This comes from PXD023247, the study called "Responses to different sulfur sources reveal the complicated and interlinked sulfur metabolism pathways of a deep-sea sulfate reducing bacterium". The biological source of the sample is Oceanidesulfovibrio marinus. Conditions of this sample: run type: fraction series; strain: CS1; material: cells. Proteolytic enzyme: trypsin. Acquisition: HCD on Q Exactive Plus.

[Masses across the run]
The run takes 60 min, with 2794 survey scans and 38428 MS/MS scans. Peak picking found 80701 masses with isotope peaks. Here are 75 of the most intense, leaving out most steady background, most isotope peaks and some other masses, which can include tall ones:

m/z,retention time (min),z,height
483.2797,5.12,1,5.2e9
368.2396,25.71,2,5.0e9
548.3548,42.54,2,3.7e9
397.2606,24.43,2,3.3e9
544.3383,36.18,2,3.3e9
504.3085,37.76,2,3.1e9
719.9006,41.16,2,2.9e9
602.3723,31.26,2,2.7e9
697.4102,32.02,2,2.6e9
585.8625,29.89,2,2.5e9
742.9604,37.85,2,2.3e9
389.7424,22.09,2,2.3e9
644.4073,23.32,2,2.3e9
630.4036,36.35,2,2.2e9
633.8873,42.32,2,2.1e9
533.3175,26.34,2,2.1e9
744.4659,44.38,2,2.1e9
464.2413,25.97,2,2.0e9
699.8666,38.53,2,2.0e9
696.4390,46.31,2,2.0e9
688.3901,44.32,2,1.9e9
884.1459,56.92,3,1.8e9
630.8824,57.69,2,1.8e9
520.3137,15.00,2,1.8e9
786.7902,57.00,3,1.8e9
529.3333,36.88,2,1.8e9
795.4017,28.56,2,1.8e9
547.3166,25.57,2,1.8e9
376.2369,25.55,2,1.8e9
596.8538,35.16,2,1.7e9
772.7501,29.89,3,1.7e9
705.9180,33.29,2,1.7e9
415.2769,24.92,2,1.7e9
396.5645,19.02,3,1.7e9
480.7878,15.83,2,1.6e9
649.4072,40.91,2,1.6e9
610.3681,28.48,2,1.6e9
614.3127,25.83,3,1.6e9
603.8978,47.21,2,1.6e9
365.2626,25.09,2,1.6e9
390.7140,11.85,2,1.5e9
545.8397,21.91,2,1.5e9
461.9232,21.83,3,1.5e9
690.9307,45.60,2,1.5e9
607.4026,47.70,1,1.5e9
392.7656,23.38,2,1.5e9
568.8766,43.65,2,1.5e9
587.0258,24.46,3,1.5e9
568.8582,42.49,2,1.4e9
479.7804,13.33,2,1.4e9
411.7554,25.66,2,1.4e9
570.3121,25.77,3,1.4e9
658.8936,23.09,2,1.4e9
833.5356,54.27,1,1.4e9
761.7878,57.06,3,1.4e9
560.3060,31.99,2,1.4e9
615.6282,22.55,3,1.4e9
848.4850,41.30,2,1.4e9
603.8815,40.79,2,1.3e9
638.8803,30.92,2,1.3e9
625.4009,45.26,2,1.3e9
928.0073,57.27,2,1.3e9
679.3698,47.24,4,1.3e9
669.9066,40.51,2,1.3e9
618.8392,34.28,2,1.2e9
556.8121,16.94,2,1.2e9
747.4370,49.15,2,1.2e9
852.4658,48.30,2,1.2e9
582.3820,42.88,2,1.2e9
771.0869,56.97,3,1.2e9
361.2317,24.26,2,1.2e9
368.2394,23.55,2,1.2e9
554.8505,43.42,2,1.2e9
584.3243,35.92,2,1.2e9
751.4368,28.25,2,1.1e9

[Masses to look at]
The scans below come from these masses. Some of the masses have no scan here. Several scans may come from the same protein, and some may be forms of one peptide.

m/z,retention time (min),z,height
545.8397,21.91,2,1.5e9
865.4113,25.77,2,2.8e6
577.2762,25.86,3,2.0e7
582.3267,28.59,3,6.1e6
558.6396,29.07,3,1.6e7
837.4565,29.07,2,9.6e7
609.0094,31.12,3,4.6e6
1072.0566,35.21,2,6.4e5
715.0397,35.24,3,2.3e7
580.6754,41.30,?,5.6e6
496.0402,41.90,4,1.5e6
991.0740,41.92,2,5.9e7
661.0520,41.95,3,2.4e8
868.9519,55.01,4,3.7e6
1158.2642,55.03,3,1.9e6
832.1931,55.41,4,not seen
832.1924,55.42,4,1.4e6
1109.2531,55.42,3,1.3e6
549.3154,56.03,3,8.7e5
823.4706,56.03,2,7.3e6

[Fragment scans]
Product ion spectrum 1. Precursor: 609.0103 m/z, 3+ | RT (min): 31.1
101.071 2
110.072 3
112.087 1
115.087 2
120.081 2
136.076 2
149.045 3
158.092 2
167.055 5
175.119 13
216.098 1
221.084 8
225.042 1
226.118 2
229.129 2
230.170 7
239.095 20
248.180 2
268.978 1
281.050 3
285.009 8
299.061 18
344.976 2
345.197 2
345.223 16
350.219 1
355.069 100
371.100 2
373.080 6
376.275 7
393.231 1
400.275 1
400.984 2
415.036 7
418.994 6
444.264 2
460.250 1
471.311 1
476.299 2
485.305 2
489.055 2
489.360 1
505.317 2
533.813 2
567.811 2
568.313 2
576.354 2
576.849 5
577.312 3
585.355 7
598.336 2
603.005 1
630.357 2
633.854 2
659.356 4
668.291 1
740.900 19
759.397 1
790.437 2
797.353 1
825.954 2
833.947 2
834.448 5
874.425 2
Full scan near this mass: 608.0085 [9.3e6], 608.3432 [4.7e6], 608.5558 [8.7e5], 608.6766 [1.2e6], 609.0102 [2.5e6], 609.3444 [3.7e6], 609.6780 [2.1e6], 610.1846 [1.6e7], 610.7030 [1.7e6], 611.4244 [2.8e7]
Best hit: (tmt)-GIANPLRDEAVDVAR [confident, 99%]
From: P-type Zn(2+) transporter (E8L03_08685, A0ABX6NEG3)
Peak annotations: [(740.90, "b12++"), (345.22, "y3"), (175.12, "y1"), (585.36, "b4"), (230.17, "whole tag"), (158.09, "y1-NH3"), (598.34, "b9++"), (874.43, "y8"), (630.36, "y6"), (790.44, "b13++"), (533.81, "b8++"), (229.13, "y2-NH3"), (633.85, "b10++"), (825.95, "b14++"), (476.30, "b7++"), (400.28, "b2"), (112.09, "imm R-NH3"), (759.40, "y7"), (471.31, "b3"), (603.01, "p-H2O+++"), (460.25, "y4")]

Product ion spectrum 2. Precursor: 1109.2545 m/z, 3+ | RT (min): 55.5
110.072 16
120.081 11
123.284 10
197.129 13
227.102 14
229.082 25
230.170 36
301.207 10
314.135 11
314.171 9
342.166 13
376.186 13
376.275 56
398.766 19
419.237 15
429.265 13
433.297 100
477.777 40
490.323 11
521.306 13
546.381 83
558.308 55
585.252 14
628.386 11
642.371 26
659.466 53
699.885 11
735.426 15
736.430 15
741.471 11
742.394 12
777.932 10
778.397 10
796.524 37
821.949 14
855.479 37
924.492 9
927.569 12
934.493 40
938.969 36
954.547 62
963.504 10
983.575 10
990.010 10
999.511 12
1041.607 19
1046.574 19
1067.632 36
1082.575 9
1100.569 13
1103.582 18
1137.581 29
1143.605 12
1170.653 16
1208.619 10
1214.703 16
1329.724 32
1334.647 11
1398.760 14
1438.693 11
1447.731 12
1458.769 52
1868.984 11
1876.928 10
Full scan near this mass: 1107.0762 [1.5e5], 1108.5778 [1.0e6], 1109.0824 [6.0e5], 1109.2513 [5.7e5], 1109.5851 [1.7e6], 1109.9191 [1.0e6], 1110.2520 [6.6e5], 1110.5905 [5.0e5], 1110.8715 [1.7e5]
Best hit: (tmt)-AQEPSLVLFDEPESGVDLENMHLIGK(tmt) [confident, 99%]
From: ABC transporter ATP-binding protein (DQK91_11760, A0A6P1ZJG6)
Peak annotations: [(433.30, "y2"), (546.38, "y3"), (954.55, "b7"), (376.28, "y1"), (558.31, "b3"), (659.47, "y4"), (1458.77, "b11"), (934.49, "y15++"), (796.52, "y5"), (855.48, "b6"), (230.17, "whole tag"), (1067.63, "b8"), (1329.72, "b10"), (642.37, "y9++"), (398.77, "y5++"), (1041.61, "y7"), (1103.58, "p-NH3+++"), (1214.70, "b9"), (110.07, "imm H"), (1170.65, "y8"), (1398.76, "y10"), (227.10, "internal-EP"), (585.25, "internal-PESGVD"), (429.27, "b2"), (521.31, "y7++"), (376.19, "internal-LFD"), (927.57, "y6"), (742.39, "b5"), (120.08, "imm F"), (314.14, "internal-EPS"), (699.89, "y10++"), (777.93, "y12++"), (990.01, "y16-H2O++"), (301.21, "b1")]

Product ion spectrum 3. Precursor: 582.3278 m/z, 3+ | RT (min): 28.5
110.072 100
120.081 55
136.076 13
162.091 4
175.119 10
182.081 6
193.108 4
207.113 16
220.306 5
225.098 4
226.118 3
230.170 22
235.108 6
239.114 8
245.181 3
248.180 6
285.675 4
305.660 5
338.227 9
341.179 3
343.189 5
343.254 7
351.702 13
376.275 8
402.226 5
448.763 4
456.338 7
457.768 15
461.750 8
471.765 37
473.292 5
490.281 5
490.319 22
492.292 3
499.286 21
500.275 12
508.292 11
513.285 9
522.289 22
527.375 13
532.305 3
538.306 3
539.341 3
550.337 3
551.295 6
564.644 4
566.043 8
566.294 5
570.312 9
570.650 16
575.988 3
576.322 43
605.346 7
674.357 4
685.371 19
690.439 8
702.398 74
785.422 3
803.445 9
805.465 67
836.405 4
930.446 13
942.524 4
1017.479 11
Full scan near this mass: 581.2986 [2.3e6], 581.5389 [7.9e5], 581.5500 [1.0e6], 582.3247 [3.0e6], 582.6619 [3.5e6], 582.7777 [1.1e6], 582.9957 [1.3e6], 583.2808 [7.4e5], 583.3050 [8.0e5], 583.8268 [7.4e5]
Best hit: (tmt)-LLAYDHTPDK(tmt)N [confident, 99%]
From: P-type Zn(2+) transporter (E8L03_08685, A0ABX6NEG3)
Peak annotations: [(110.07, "imm H"), (702.40, "y4"), (805.47, "b5"), (576.32, "p-H2O+++"), (471.77, "b6++"), (522.29, "b7++"), (490.32, "y2"), (230.17, "whole tag"), (685.37, "y4-NH3"), (207.11, "internal-AY-CO"), (527.38, "b3"), (351.70, "y4++"), (136.08, "imm Y"), (803.45, "y5"), (513.29, "b7-H2O++"), (461.75, "y6-H2O++"), (690.44, "b4"), (239.11, "internal-HT"), (343.25, "b1"), (605.35, "y3"), (456.34, "b2"), (235.11, "internal-AY"), (473.29, "y2-NH3"), (343.19, "y4-NH3++"), (402.23, "y5++"), (942.52, "b6")]

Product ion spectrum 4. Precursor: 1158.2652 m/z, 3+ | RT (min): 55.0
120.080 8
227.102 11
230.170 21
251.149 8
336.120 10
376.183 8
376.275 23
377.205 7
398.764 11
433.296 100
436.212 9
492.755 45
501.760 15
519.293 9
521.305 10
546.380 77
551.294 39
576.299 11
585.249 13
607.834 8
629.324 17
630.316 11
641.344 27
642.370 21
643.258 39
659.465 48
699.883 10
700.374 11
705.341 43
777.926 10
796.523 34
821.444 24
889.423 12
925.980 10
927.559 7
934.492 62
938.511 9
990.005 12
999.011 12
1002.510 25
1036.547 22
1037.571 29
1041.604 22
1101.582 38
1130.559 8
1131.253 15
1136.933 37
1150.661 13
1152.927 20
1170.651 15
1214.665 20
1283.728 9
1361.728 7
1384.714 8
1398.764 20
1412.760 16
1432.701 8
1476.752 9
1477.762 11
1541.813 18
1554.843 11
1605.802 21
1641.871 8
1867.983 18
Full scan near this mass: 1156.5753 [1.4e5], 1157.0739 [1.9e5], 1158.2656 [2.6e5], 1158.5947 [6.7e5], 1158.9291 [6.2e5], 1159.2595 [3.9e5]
Relative to scan 2, the neutral mass is about 147.03 Da heavier. The peaks in common include that scan's y7, y7++, y8, y9++, y10, y10++, y12++ and y15++. Moved by the same mass: that scan's b2 to 576.30 (b3 here), b3 to 705.34 (b4 here), b5 to 889.42 (b6 here), b6 to 1002.51 (b7 here), b7 to 1101.58 (b8 here).
Best hit: (tmt)-M(ox)AQEPSLVLFDEPESGVDLENMHLIGK(tmt) [confident, 99%]
From: ABC transporter ATP-binding protein (DQK91_11760, A0A6P1ZJG6)
Peak annotations: [(433.30, "y2"), (546.38, "y3"), (934.49, "y15++"), (659.47, "y4"), (705.34, "b4"), (1101.58, "b8"), (1136.93, "p-CH4SO+++"), (796.52, "y5"), (641.34, "b4-CH4SO"), (1002.51, "b7"), (821.44, "y13++"), (376.28, "y1"), (1041.60, "y7"), (1605.80, "b12"), (642.37, "y9++"), (230.17, "whole tag"), (1398.76, "y10"), (1214.67, "b9"), (1867.98, "y15"), (1412.76, "b11-CH4SO"), (1170.65, "y8"), (1150.66, "b9-CH4SO"), (585.25, "internal-PESGVD"), (990.01, "y16-H2O++"), (889.42, "b6"), (999.01, "y16++"), (227.10, "internal-EP"), (1554.84, "y12"), (1477.76, "b11 isotope"), (398.76, "y5++"), (576.30, "b3"), (925.98, "y15-NH3++"), (699.88, "y10++"), (777.93, "y12++"), (521.31, "y7++"), (1283.73, "y9"), (938.51, "b7-CH4SO"), (1476.75, "b11"), (251.15, "internal-HL"), (120.08, "imm F"), (1384.71, "y23++"), (1641.87, "y13"), (376.18, "internal-LFD"), (377.21, "b1"), (927.56, "y6"), (1361.73, "b10")]

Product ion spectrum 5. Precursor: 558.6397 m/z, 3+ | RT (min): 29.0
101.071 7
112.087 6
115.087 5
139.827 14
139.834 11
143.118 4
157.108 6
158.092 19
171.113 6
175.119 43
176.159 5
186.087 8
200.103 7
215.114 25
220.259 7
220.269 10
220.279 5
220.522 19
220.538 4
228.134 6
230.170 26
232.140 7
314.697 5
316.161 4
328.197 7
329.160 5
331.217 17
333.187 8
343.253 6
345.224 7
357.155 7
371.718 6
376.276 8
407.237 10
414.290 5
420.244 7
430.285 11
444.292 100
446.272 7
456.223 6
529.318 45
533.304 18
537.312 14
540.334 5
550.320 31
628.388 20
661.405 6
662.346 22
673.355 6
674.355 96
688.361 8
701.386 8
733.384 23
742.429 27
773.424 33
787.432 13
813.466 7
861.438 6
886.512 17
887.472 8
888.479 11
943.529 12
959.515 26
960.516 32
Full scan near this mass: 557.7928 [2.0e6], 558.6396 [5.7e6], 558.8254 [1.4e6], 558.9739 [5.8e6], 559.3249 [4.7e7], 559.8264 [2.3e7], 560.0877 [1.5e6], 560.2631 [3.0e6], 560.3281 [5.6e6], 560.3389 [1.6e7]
Best hit: (tmt)-LADVNAQAESISAR [confident, 99%]
From: P-type Zn(2+) transporter (E8L03_08685, A0ABX6NEG3)
Peak annotations: [(529.32, "b3"), (175.12, "y1"), (742.43, "b5"), (230.17, "whole tag"), (733.38, "y7"), (662.35, "y6"), (628.39, "b4"), (158.09, "y1-NH3"), (533.30, "y5"), (333.19, "y3"), (446.27, "y4"), (813.47, "b6"), (101.07, "imm Q"), (112.09, "imm R-NH3"), (861.44, "y8"), (343.25, "b1"), (157.11, "y1-H2O"), (414.29, "b2"), (316.16, "y3-NH3")]
Probable co-eluting peptide: (tmt)-TVEDVLGR (2+, m/z 559.32): y2 232.14, y3 345.22, b2 430.29, y4 444.29, b4 674.36, y6 688.36, b5 773.42, y7 787.43, b6 886.51, b7 943.53

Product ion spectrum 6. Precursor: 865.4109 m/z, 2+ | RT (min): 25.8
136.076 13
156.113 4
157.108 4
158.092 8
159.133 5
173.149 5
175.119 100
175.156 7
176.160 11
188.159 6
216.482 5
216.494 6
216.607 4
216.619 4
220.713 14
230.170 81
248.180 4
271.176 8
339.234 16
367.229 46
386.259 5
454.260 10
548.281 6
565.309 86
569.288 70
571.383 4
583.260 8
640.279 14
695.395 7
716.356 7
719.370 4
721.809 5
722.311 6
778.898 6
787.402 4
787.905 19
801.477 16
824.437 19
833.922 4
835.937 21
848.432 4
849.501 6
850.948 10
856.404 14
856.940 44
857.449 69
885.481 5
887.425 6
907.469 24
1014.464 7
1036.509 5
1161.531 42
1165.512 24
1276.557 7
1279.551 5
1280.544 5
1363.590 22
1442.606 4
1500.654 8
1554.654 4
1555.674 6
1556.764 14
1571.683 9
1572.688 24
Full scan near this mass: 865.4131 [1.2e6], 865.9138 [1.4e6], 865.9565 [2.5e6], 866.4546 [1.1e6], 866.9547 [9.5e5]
Best hit: (tmt)-HSDFGNYDNYIR [confident, 99%]
From: DUF4296 domain-containing protein (E8L03_13580, A0ABX6NGY6)
Peak annotations: [(175.12, "y1"), (565.31, "y4"), (230.17, "whole tag"), (569.29, "b3"), (367.23, "b1"), (1161.53, "y9"), (1165.51, "b8"), (1363.59, "y11"), (339.23, "a1"), (856.40, "p-H2O++"), (640.28, "b9++"), (136.08, "imm Y"), (454.26, "b2"), (158.09, "y1-NH3"), (271.18, "y2-NH3"), (583.26, "b8++"), (1014.46, "y8"), (716.36, "b4"), (1276.56, "y10"), (887.43, "b6"), (722.31, "b10++ isotope"), (548.28, "y4-NH3"), (1280.54, "b9 isotope"), (721.81, "b10++"), (1279.55, "b9"), (157.11, "y1-H2O"), (1442.61, "b10")]

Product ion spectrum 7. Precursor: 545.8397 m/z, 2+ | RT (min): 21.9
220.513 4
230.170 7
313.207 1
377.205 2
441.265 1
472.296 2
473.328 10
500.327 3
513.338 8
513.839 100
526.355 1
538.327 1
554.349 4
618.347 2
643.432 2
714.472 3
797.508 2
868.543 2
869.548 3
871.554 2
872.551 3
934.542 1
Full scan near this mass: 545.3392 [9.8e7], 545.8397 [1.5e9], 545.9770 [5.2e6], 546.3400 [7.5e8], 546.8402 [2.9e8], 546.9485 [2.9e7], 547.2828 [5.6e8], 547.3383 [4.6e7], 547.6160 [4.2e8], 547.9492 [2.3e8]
Best hit: not identified

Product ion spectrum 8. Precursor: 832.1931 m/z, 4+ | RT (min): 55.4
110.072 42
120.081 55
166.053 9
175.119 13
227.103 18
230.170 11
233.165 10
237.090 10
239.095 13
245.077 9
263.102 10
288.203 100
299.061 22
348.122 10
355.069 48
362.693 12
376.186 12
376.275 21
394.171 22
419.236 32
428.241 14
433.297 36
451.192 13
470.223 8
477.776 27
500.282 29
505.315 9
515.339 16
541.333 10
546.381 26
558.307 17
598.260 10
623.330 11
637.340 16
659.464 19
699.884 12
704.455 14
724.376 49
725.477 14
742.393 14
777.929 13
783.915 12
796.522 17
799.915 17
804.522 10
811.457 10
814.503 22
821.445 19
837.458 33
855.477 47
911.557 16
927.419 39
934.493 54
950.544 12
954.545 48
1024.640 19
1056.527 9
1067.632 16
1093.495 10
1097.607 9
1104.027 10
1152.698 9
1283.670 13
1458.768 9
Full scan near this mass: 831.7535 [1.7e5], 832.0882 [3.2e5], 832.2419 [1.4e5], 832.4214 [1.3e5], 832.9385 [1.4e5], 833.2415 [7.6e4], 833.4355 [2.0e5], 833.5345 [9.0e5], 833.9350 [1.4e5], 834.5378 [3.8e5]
The same neutral mass as scan 2, at another charge and at about the same time. Shared peaks include scan 2's y1, y2, y3, y4, y5, y10++, y12++ and y15++.
Best hit: (tmt)-AQEPSLVLFDEPESGVDLENMHLIGK(tmt) [confident, 99%]
From: ABC transporter ATP-binding protein (DQK91_11760, A0A6P1ZJG6)
Peak annotations: [(120.08, "imm F"), (934.49, "y15++"), (724.38, "b5-H2O"), (954.55, "b7"), (855.48, "b6"), (110.07, "imm H"), (433.30, "y2"), (837.46, "b6-H2O"), (546.38, "y3"), (376.28, "y1"), (659.46, "y4"), (821.45, "y13++"), (227.10, "internal-EP"), (558.31, "b3"), (796.52, "y5"), (1067.63, "b8"), (742.39, "b5"), (1283.67, "y21-H2O++"), (777.93, "y12++"), (376.19, "internal-LFD"), (699.88, "y10++"), (623.33, "y15+++"), (230.17, "whole tag"), (263.10, "internal-FD"), (1056.53, "y17++"), (245.08, "internal-DE"), (1458.77, "b11"), (470.22, "internal-PESGV")]

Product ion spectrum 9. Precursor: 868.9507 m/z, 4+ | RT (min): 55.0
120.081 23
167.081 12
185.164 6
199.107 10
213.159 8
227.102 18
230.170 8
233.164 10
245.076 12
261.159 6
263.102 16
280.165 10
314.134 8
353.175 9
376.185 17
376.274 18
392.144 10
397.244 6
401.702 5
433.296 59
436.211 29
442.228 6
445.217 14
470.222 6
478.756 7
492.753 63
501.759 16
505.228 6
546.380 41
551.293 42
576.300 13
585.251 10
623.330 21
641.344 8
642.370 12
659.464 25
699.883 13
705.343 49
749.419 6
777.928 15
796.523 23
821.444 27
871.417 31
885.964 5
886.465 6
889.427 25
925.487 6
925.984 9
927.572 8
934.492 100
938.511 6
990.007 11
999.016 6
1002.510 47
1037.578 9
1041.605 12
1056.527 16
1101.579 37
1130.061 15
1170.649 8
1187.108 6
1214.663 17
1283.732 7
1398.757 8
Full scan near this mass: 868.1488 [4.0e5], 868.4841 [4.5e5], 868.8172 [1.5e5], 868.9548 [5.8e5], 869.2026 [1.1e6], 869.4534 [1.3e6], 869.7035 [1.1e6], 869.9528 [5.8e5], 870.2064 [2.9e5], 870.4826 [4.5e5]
The same neutral mass as scan 4, at another charge and at about the same time. Shared peaks include scan 4's y9, y9++, y10, y10++, y12++, y13++, y15++ and y16++.
Best hit: (tmt)-M(ox)AQEPSLVLFDEPESGVDLENMHLIGK(tmt) [confident, 99%]
From: ABC transporter ATP-binding protein (DQK91_11760, A0A6P1ZJG6)
Peak annotations: [(934.49, "y15++"), (433.30, "y2"), (705.34, "b4"), (1002.51, "b7"), (546.38, "y3"), (1101.58, "b8"), (871.42, "b6-H2O"), (821.44, "y13++"), (659.46, "y4"), (889.43, "b6"), (120.08, "imm F"), (796.52, "y5"), (623.33, "y15+++"), (227.10, "internal-EP"), (376.27, "y1"), (1214.66, "b9"), (376.19, "internal-LFD"), (1056.53, "y17++"), (263.10, "internal-FD"), (777.93, "y12++"), (1130.06, "y18++"), (699.88, "y10++"), (576.30, "b3"), (245.08, "internal-DE"), (642.37, "y9++"), (1041.61, "y7"), (990.01, "y16-H2O++"), (233.16, "internal-LF-CO"), (392.14, "internal-FDE"), (199.11, "internal-EP-CO"), (585.25, "internal-PESGVD"), (925.98, "y15-NH3++"), (1037.58, "b8-CH4SO"), (213.16, "internal-LV"), (314.13, "internal-EPS"), (230.17, "whole tag"), (1170.65, "y8"), (1398.76, "y10"), (641.34, "b4-CH4SO"), (927.57, "y6"), (1283.73, "y9"), (470.22, "internal-PESGV"), (925.49, "y15-H2O++"), (749.42, "y11++"), (886.47, "y14++ isotope"), (261.16, "internal-LF"), (938.51, "b7-CH4SO"), (999.02, "y16++"), (505.23, "internal-LFDE"), (397.24, "internal-PSLV"), (185.16, "internal-LV-CO"), (885.96, "y14++")]

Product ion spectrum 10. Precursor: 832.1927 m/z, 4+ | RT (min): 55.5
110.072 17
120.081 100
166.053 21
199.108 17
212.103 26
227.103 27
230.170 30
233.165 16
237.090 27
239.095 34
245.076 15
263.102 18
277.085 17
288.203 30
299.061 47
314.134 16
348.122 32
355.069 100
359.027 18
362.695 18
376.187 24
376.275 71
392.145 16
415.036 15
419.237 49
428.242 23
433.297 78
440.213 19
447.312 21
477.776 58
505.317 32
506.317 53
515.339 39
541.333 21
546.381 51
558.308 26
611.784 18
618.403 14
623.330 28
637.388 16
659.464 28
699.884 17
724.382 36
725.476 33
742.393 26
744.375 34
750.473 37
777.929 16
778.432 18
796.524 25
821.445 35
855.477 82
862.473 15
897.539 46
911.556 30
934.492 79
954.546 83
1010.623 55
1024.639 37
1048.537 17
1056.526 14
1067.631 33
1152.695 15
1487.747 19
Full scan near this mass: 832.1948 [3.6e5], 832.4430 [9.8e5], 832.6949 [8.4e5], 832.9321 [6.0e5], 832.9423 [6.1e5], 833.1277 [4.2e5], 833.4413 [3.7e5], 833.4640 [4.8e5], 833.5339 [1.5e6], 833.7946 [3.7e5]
The same neutral mass as scan 2, in a different charge state and at about the same time. Shared peaks include that scan's y1, y2, y3, y4, y5, y10++, y12++ and y15++.
Best hit: (tmt)-AQEPSLVLFDEPESGVDLENMHLIGK(tmt) [confident, 99%]
From: ABC transporter ATP-binding protein (DQK91_11760, A0A6P1ZJG6)
Peak annotations: [(120.08, "imm F"), (954.55, "b7"), (855.48, "b6"), (934.49, "y15++"), (433.30, "y2"), (376.28, "y1"), (546.38, "y3"), (724.38, "b5-H2O"), (821.45, "y13++"), (1067.63, "b8"), (230.17, "whole tag"), (659.46, "y4"), (623.33, "y15+++"), (558.31, "b3"), (742.39, "b5"), (796.52, "y5"), (376.19, "internal-LFD"), (778.43, "y12++ isotope"), (110.07, "imm H"), (699.88, "y10++"), (777.93, "y12++"), (314.13, "internal-EPS"), (392.15, "internal-FDE"), (1056.53, "y17++")]

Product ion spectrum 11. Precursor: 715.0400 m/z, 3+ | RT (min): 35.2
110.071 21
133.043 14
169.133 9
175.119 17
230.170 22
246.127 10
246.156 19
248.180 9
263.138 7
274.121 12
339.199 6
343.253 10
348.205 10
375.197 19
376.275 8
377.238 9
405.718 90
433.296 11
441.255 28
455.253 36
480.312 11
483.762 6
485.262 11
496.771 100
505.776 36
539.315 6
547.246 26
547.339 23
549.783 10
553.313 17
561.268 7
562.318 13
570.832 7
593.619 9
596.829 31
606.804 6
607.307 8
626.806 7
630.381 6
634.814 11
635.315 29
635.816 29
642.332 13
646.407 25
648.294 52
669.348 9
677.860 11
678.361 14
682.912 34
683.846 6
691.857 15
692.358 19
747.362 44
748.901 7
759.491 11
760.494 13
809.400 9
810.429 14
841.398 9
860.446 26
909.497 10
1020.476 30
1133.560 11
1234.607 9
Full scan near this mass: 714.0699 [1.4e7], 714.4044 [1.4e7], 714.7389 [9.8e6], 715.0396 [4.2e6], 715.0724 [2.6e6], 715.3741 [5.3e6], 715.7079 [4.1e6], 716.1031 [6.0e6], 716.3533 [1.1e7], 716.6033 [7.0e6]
Best hit: (tmt)-LHSQDVTLC(cam)LVTGDEAR [confident, 99%]
From: P-type Zn(2+) transporter (E8L03_08685, A0ABX6NEG3)
Peak annotations: [(496.77, "b7-H2O++"), (405.72, "b5++"), (648.29, "y6"), (747.36, "y7"), (505.78, "b7++"), (455.25, "b6++"), (1020.48, "y9"), (860.45, "y8"), (547.25, "y5"), (230.17, "whole tag"), (110.07, "imm H"), (246.16, "y2"), (375.20, "y3"), (175.12, "y1"), (553.31, "b8-H2O++"), (810.43, "b5"), (133.04, "imm C(cam)"), (562.32, "b8++"), (642.33, "b9++"), (274.12, "internal-LC(cam)"), (1133.56, "y10"), (480.31, "b2"), (343.25, "b1"), (246.13, "internal-LC(cam)-CO"), (348.21, "b4++"), (909.50, "b6"), (1234.61, "y11"), (339.20, "b4-H2O++")]
Probable co-eluting peptide: (tmt)-FPGVSHNENGLIVNGK(tmt) (3+, m/z 714.07): y1 376.28, y2 433.30, y3 547.34, b4 630.38, y4 646.41, y5 759.49

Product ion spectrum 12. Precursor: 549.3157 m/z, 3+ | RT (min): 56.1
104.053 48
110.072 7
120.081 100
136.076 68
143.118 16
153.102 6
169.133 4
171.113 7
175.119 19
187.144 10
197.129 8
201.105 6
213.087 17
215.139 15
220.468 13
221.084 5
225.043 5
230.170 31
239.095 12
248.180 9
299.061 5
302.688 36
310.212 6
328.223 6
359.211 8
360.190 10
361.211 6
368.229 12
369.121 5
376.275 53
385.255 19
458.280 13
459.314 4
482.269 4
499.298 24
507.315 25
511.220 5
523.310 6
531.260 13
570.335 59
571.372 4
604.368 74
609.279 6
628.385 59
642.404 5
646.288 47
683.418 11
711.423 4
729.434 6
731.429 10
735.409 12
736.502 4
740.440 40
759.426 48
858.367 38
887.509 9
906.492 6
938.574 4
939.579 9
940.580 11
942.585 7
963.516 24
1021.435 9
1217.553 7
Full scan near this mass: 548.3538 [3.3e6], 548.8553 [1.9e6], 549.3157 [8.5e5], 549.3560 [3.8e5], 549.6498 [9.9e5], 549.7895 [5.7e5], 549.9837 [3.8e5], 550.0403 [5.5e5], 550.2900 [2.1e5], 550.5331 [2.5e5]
Best hit: (tmt)-EVLGMFGIANPLR [confident, 99%]
From: P-type Zn(2+) transporter (E8L03_08685, A0ABX6NEG3)
Peak annotations: [(120.08, "imm F"), (570.34, "y5"), (628.39, "b4"), (759.43, "b5"), (104.05, "imm M"), (740.44, "y7"), (230.17, "whole tag"), (963.52, "b7"), (499.30, "y4"), (175.12, "y1"), (385.26, "y3"), (143.12, "internal-LG-CO"), (458.28, "b2"), (368.23, "y3-NH3"), (683.42, "y6"), (731.43, "a5"), (887.51, "y8"), (359.21, "b1"), (171.11, "internal-LG"), (906.49, "b6"), (482.27, "y4-NH3")]
Probable co-eluting peptide: (tmt)-GEDDPDYLTIIMPMK(tmt) (4+, m/z 549.79): y1 376.28, y2 507.32, b3 531.26, y3 604.37, b4 646.29, y4 735.41, b6 858.37, b7 1021.44

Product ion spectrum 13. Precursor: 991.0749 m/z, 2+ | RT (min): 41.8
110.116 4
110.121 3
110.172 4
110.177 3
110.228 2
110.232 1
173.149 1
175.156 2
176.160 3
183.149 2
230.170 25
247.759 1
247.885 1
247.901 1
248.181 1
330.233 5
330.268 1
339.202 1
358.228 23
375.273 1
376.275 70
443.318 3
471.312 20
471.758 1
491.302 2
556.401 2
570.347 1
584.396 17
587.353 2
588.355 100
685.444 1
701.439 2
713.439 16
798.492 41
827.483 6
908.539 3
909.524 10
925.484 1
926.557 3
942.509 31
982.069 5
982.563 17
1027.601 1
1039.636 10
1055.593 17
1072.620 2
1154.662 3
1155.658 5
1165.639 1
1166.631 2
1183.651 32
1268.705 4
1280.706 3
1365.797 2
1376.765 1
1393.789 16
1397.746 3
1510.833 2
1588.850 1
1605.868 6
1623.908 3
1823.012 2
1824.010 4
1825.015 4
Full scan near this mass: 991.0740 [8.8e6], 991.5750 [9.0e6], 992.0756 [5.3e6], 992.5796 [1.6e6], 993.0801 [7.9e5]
Best hit: (tmt)-QLLENDIQPIPDK(tmt) [confident, 99%]
From: ABC transporter ATP-binding protein (DQK91_11760, A0A6P1ZJG6)
Peak annotations: [(588.36, "y3"), (376.28, "y1"), (798.49, "y5"), (1183.65, "b8"), (942.51, "b6"), (230.17, "whole tag"), (358.23, "b1"), (471.31, "b2"), (982.56, "p-NH3++"), (1055.59, "b7"), (584.40, "b3"), (713.44, "b4"), (1393.79, "b10"), (1039.64, "y7"), (909.52, "y6-NH3"), (827.48, "b5"), (1605.87, "b12"), (1155.66, "a8"), (982.07, "p-H2O++"), (330.23, "a1"), (1268.71, "y9"), (443.32, "a2"), (1280.71, "b9"), (1397.75, "y10"), (908.54, "y6-H2O"), (926.56, "y6"), (1154.66, "y8"), (1623.91, "y12"), (701.44, "y4"), (1365.80, "a10"), (1510.83, "y11"), (1166.63, "b8-NH3"), (491.30, "y2"), (556.40, "a3"), (570.35, "y3-H2O"), (1027.60, "a7"), (339.20, "internal-IQP"), (685.44, "a4"), (1376.77, "b10-NH3"), (925.48, "b6-NH3"), (1588.85, "b12-NH3"), (1165.64, "b8-H2O")]

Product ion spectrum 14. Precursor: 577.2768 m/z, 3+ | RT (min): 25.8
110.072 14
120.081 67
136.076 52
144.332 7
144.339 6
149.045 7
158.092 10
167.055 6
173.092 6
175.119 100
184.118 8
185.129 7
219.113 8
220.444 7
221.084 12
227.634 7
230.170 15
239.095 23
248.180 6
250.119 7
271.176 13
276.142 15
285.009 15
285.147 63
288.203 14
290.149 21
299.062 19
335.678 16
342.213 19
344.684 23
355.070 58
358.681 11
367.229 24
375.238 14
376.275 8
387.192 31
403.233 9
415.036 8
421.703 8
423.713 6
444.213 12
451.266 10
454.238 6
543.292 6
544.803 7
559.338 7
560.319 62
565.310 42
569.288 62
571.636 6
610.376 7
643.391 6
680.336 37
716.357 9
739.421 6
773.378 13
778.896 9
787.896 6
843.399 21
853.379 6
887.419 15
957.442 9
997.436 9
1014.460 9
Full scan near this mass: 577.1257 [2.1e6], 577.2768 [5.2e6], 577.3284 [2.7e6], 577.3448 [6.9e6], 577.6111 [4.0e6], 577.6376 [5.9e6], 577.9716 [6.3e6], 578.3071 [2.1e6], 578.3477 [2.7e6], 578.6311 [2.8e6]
Same neutral mass as scan 6, at another charge and at about the same time. Shared peaks include scan 6's b1, b3, b4, b6, y1, y4 and y8.
Best hit: (tmt)-HSDFGNYDNYIR [confident, 99%]
From: DUF4296 domain-containing protein (E8L03_13580, A0ABX6NGY6)
Peak annotations: [(175.12, "y1"), (120.08, "imm F"), (285.15, "b3++"), (569.29, "b3"), (136.08, "imm Y"), (565.31, "y4"), (680.34, "y5"), (387.19, "b5++"), (367.23, "b1"), (843.40, "y6"), (230.17, "whole tag"), (276.14, "b3-H2O++"), (887.42, "b6"), (110.07, "imm H"), (288.20, "y2"), (773.38, "b5"), (271.18, "y2-NH3"), (444.21, "b6++"), (358.68, "b4++"), (451.27, "y3"), (158.09, "y1-NH3"), (957.44, "y7"), (1014.46, "y8"), (997.44, "y8-NH3"), (716.36, "b4"), (184.12, "b1++"), (227.63, "b2++")]

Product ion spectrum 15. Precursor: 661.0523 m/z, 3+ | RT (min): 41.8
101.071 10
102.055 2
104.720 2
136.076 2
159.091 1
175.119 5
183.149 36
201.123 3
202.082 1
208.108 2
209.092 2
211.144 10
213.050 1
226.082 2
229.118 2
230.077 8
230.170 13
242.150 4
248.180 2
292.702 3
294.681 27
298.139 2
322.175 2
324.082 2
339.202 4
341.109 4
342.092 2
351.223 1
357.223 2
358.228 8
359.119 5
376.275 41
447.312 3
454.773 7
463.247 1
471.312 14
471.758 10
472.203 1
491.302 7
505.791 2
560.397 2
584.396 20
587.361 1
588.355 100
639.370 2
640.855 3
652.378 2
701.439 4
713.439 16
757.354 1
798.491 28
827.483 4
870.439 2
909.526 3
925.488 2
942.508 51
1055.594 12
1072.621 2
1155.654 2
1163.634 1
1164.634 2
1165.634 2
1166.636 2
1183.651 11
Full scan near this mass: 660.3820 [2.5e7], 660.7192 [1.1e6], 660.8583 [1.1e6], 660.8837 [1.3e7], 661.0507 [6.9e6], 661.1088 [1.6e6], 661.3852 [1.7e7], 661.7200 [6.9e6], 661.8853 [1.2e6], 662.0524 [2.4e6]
The same neutral mass as scan 13, in a different charge state and at about the same time. The peaks in common include that scan's b6, b7, b8, y1, y2, y3, y4 and y5.
Best hit: (tmt)-QLLENDIQPIPDK(tmt) [confident, 99%]
From: ABC transporter ATP-binding protein (DQK91_11760, A0A6P1ZJG6)
Peak annotations: [(588.36, "y3"), (942.51, "b6"), (376.28, "y1"), (183.15, "internal-PI-CO"), (798.49, "y5"), (294.68, "y3++"), (584.40, "b3"), (713.44, "b4"), (471.31, "b2"), (230.17, "whole tag"), (1055.59, "b7"), (1183.65, "b8"), (211.14, "internal-PI"), (101.07, "imm Q"), (230.08, "internal-ND"), (358.23, "b1"), (491.30, "y2"), (454.77, "y6-H2O++"), (359.12, "internal-END"), (827.48, "b5"), (242.15, "internal-IQ"), (341.11, "internal-END-H2O"), (339.20, "internal-IQP"), (701.44, "y4"), (201.12, "internal-DI-CO"), (909.53, "y6-NH3"), (1166.64, "b8-H2O isotope"), (1165.63, "b8-H2O"), (102.06, "imm E"), (925.49, "b6-NH3"), (229.12, "internal-DI"), (1155.65, "a8"), (472.20, "internal-LEND"), (202.08, "internal-ND-CO"), (351.22, "y4++")]

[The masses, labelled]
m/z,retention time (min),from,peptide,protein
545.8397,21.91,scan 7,not assigned,-
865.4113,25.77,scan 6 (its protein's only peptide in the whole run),(tmt)-HSDFGNYDNYIR,DUF4296 domain-containing protein (A0ABX6NGY6) (rests on one peptide)
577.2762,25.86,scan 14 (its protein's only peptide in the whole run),(tmt)-HSDFGNYDNYIR,DUF4296 domain-containing protein (A0ABX6NGY6) (rests on one peptide)
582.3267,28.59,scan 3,(tmt)-LLAYDHTPDK(tmt)N,P-type Zn(2+) transporter (A0ABX6NEG3)
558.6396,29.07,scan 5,(tmt)-LADVNAQAESISAR,P-type Zn(2+) transporter (A0ABX6NEG3)
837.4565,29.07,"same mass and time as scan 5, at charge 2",(tmt)-LADVNAQAESISAR,P-type Zn(2+) transporter (A0ABX6NEG3)
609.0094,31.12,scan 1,(tmt)-GIANPLRDEAVDVAR,P-type Zn(2+) transporter (A0ABX6NEG3)
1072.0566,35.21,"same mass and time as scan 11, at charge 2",(tmt)-LHSQDVTLC(cam)LVTGDEAR,P-type Zn(2+) transporter (A0ABX6NEG3)
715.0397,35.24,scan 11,(tmt)-LHSQDVTLC(cam)LVTGDEAR,P-type Zn(2+) transporter (A0ABX6NEG3)
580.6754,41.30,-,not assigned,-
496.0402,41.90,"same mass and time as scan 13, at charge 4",(tmt)-QLLENDIQPIPDK(tmt),ABC transporter ATP-binding protein (A0A6P1ZJG6)
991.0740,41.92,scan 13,(tmt)-QLLENDIQPIPDK(tmt),ABC transporter ATP-binding protein (A0A6P1ZJG6)
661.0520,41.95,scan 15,(tmt)-QLLENDIQPIPDK(tmt),ABC transporter ATP-binding protein (A0A6P1ZJG6)
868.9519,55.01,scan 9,(tmt)-M(ox)AQEPSLVLFDEPESGVDLENMHLIGK(tmt),ABC transporter ATP-binding protein (A0A6P1ZJG6)
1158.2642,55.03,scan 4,(tmt)-M(ox)AQEPSLVLFDEPESGVDLENMHLIGK(tmt),ABC transporter ATP-binding protein (A0A6P1ZJG6)
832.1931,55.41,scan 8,(tmt)-AQEPSLVLFDEPESGVDLENMHLIGK(tmt),ABC transporter ATP-binding protein (A0A6P1ZJG6)
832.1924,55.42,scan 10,(tmt)-AQEPSLVLFDEPESGVDLENMHLIGK(tmt),ABC transporter ATP-binding protein (A0A6P1ZJG6)
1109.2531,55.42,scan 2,(tmt)-AQEPSLVLFDEPESGVDLENMHLIGK(tmt),ABC transporter ATP-binding protein (A0A6P1ZJG6)
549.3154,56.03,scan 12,(tmt)-EVLGMFGIANPLR,P-type Zn(2+) transporter (A0ABX6NEG3)
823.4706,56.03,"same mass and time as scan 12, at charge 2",(tmt)-EVLGMFGIANPLR,P-type Zn(2+) transporter (A0ABX6NEG3)

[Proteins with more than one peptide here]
- Scans 1, 3, 5, 11 and 12: 5 peptides of P-type Zn(2+) transporter (E8L03_08685, A0ABX6NEG3). These scans cover residues 514-527, 539-559, 561-577 and 720-730 of its 730 residues.
- Scans 2, 4, 8, 9, 10, 13 and 15: 3 peptides of ABC transporter ATP-binding protein (DQK91_11760, A0A6P1ZJG6). These scans cover residues 145-171 and 175-187 of its 252 residues.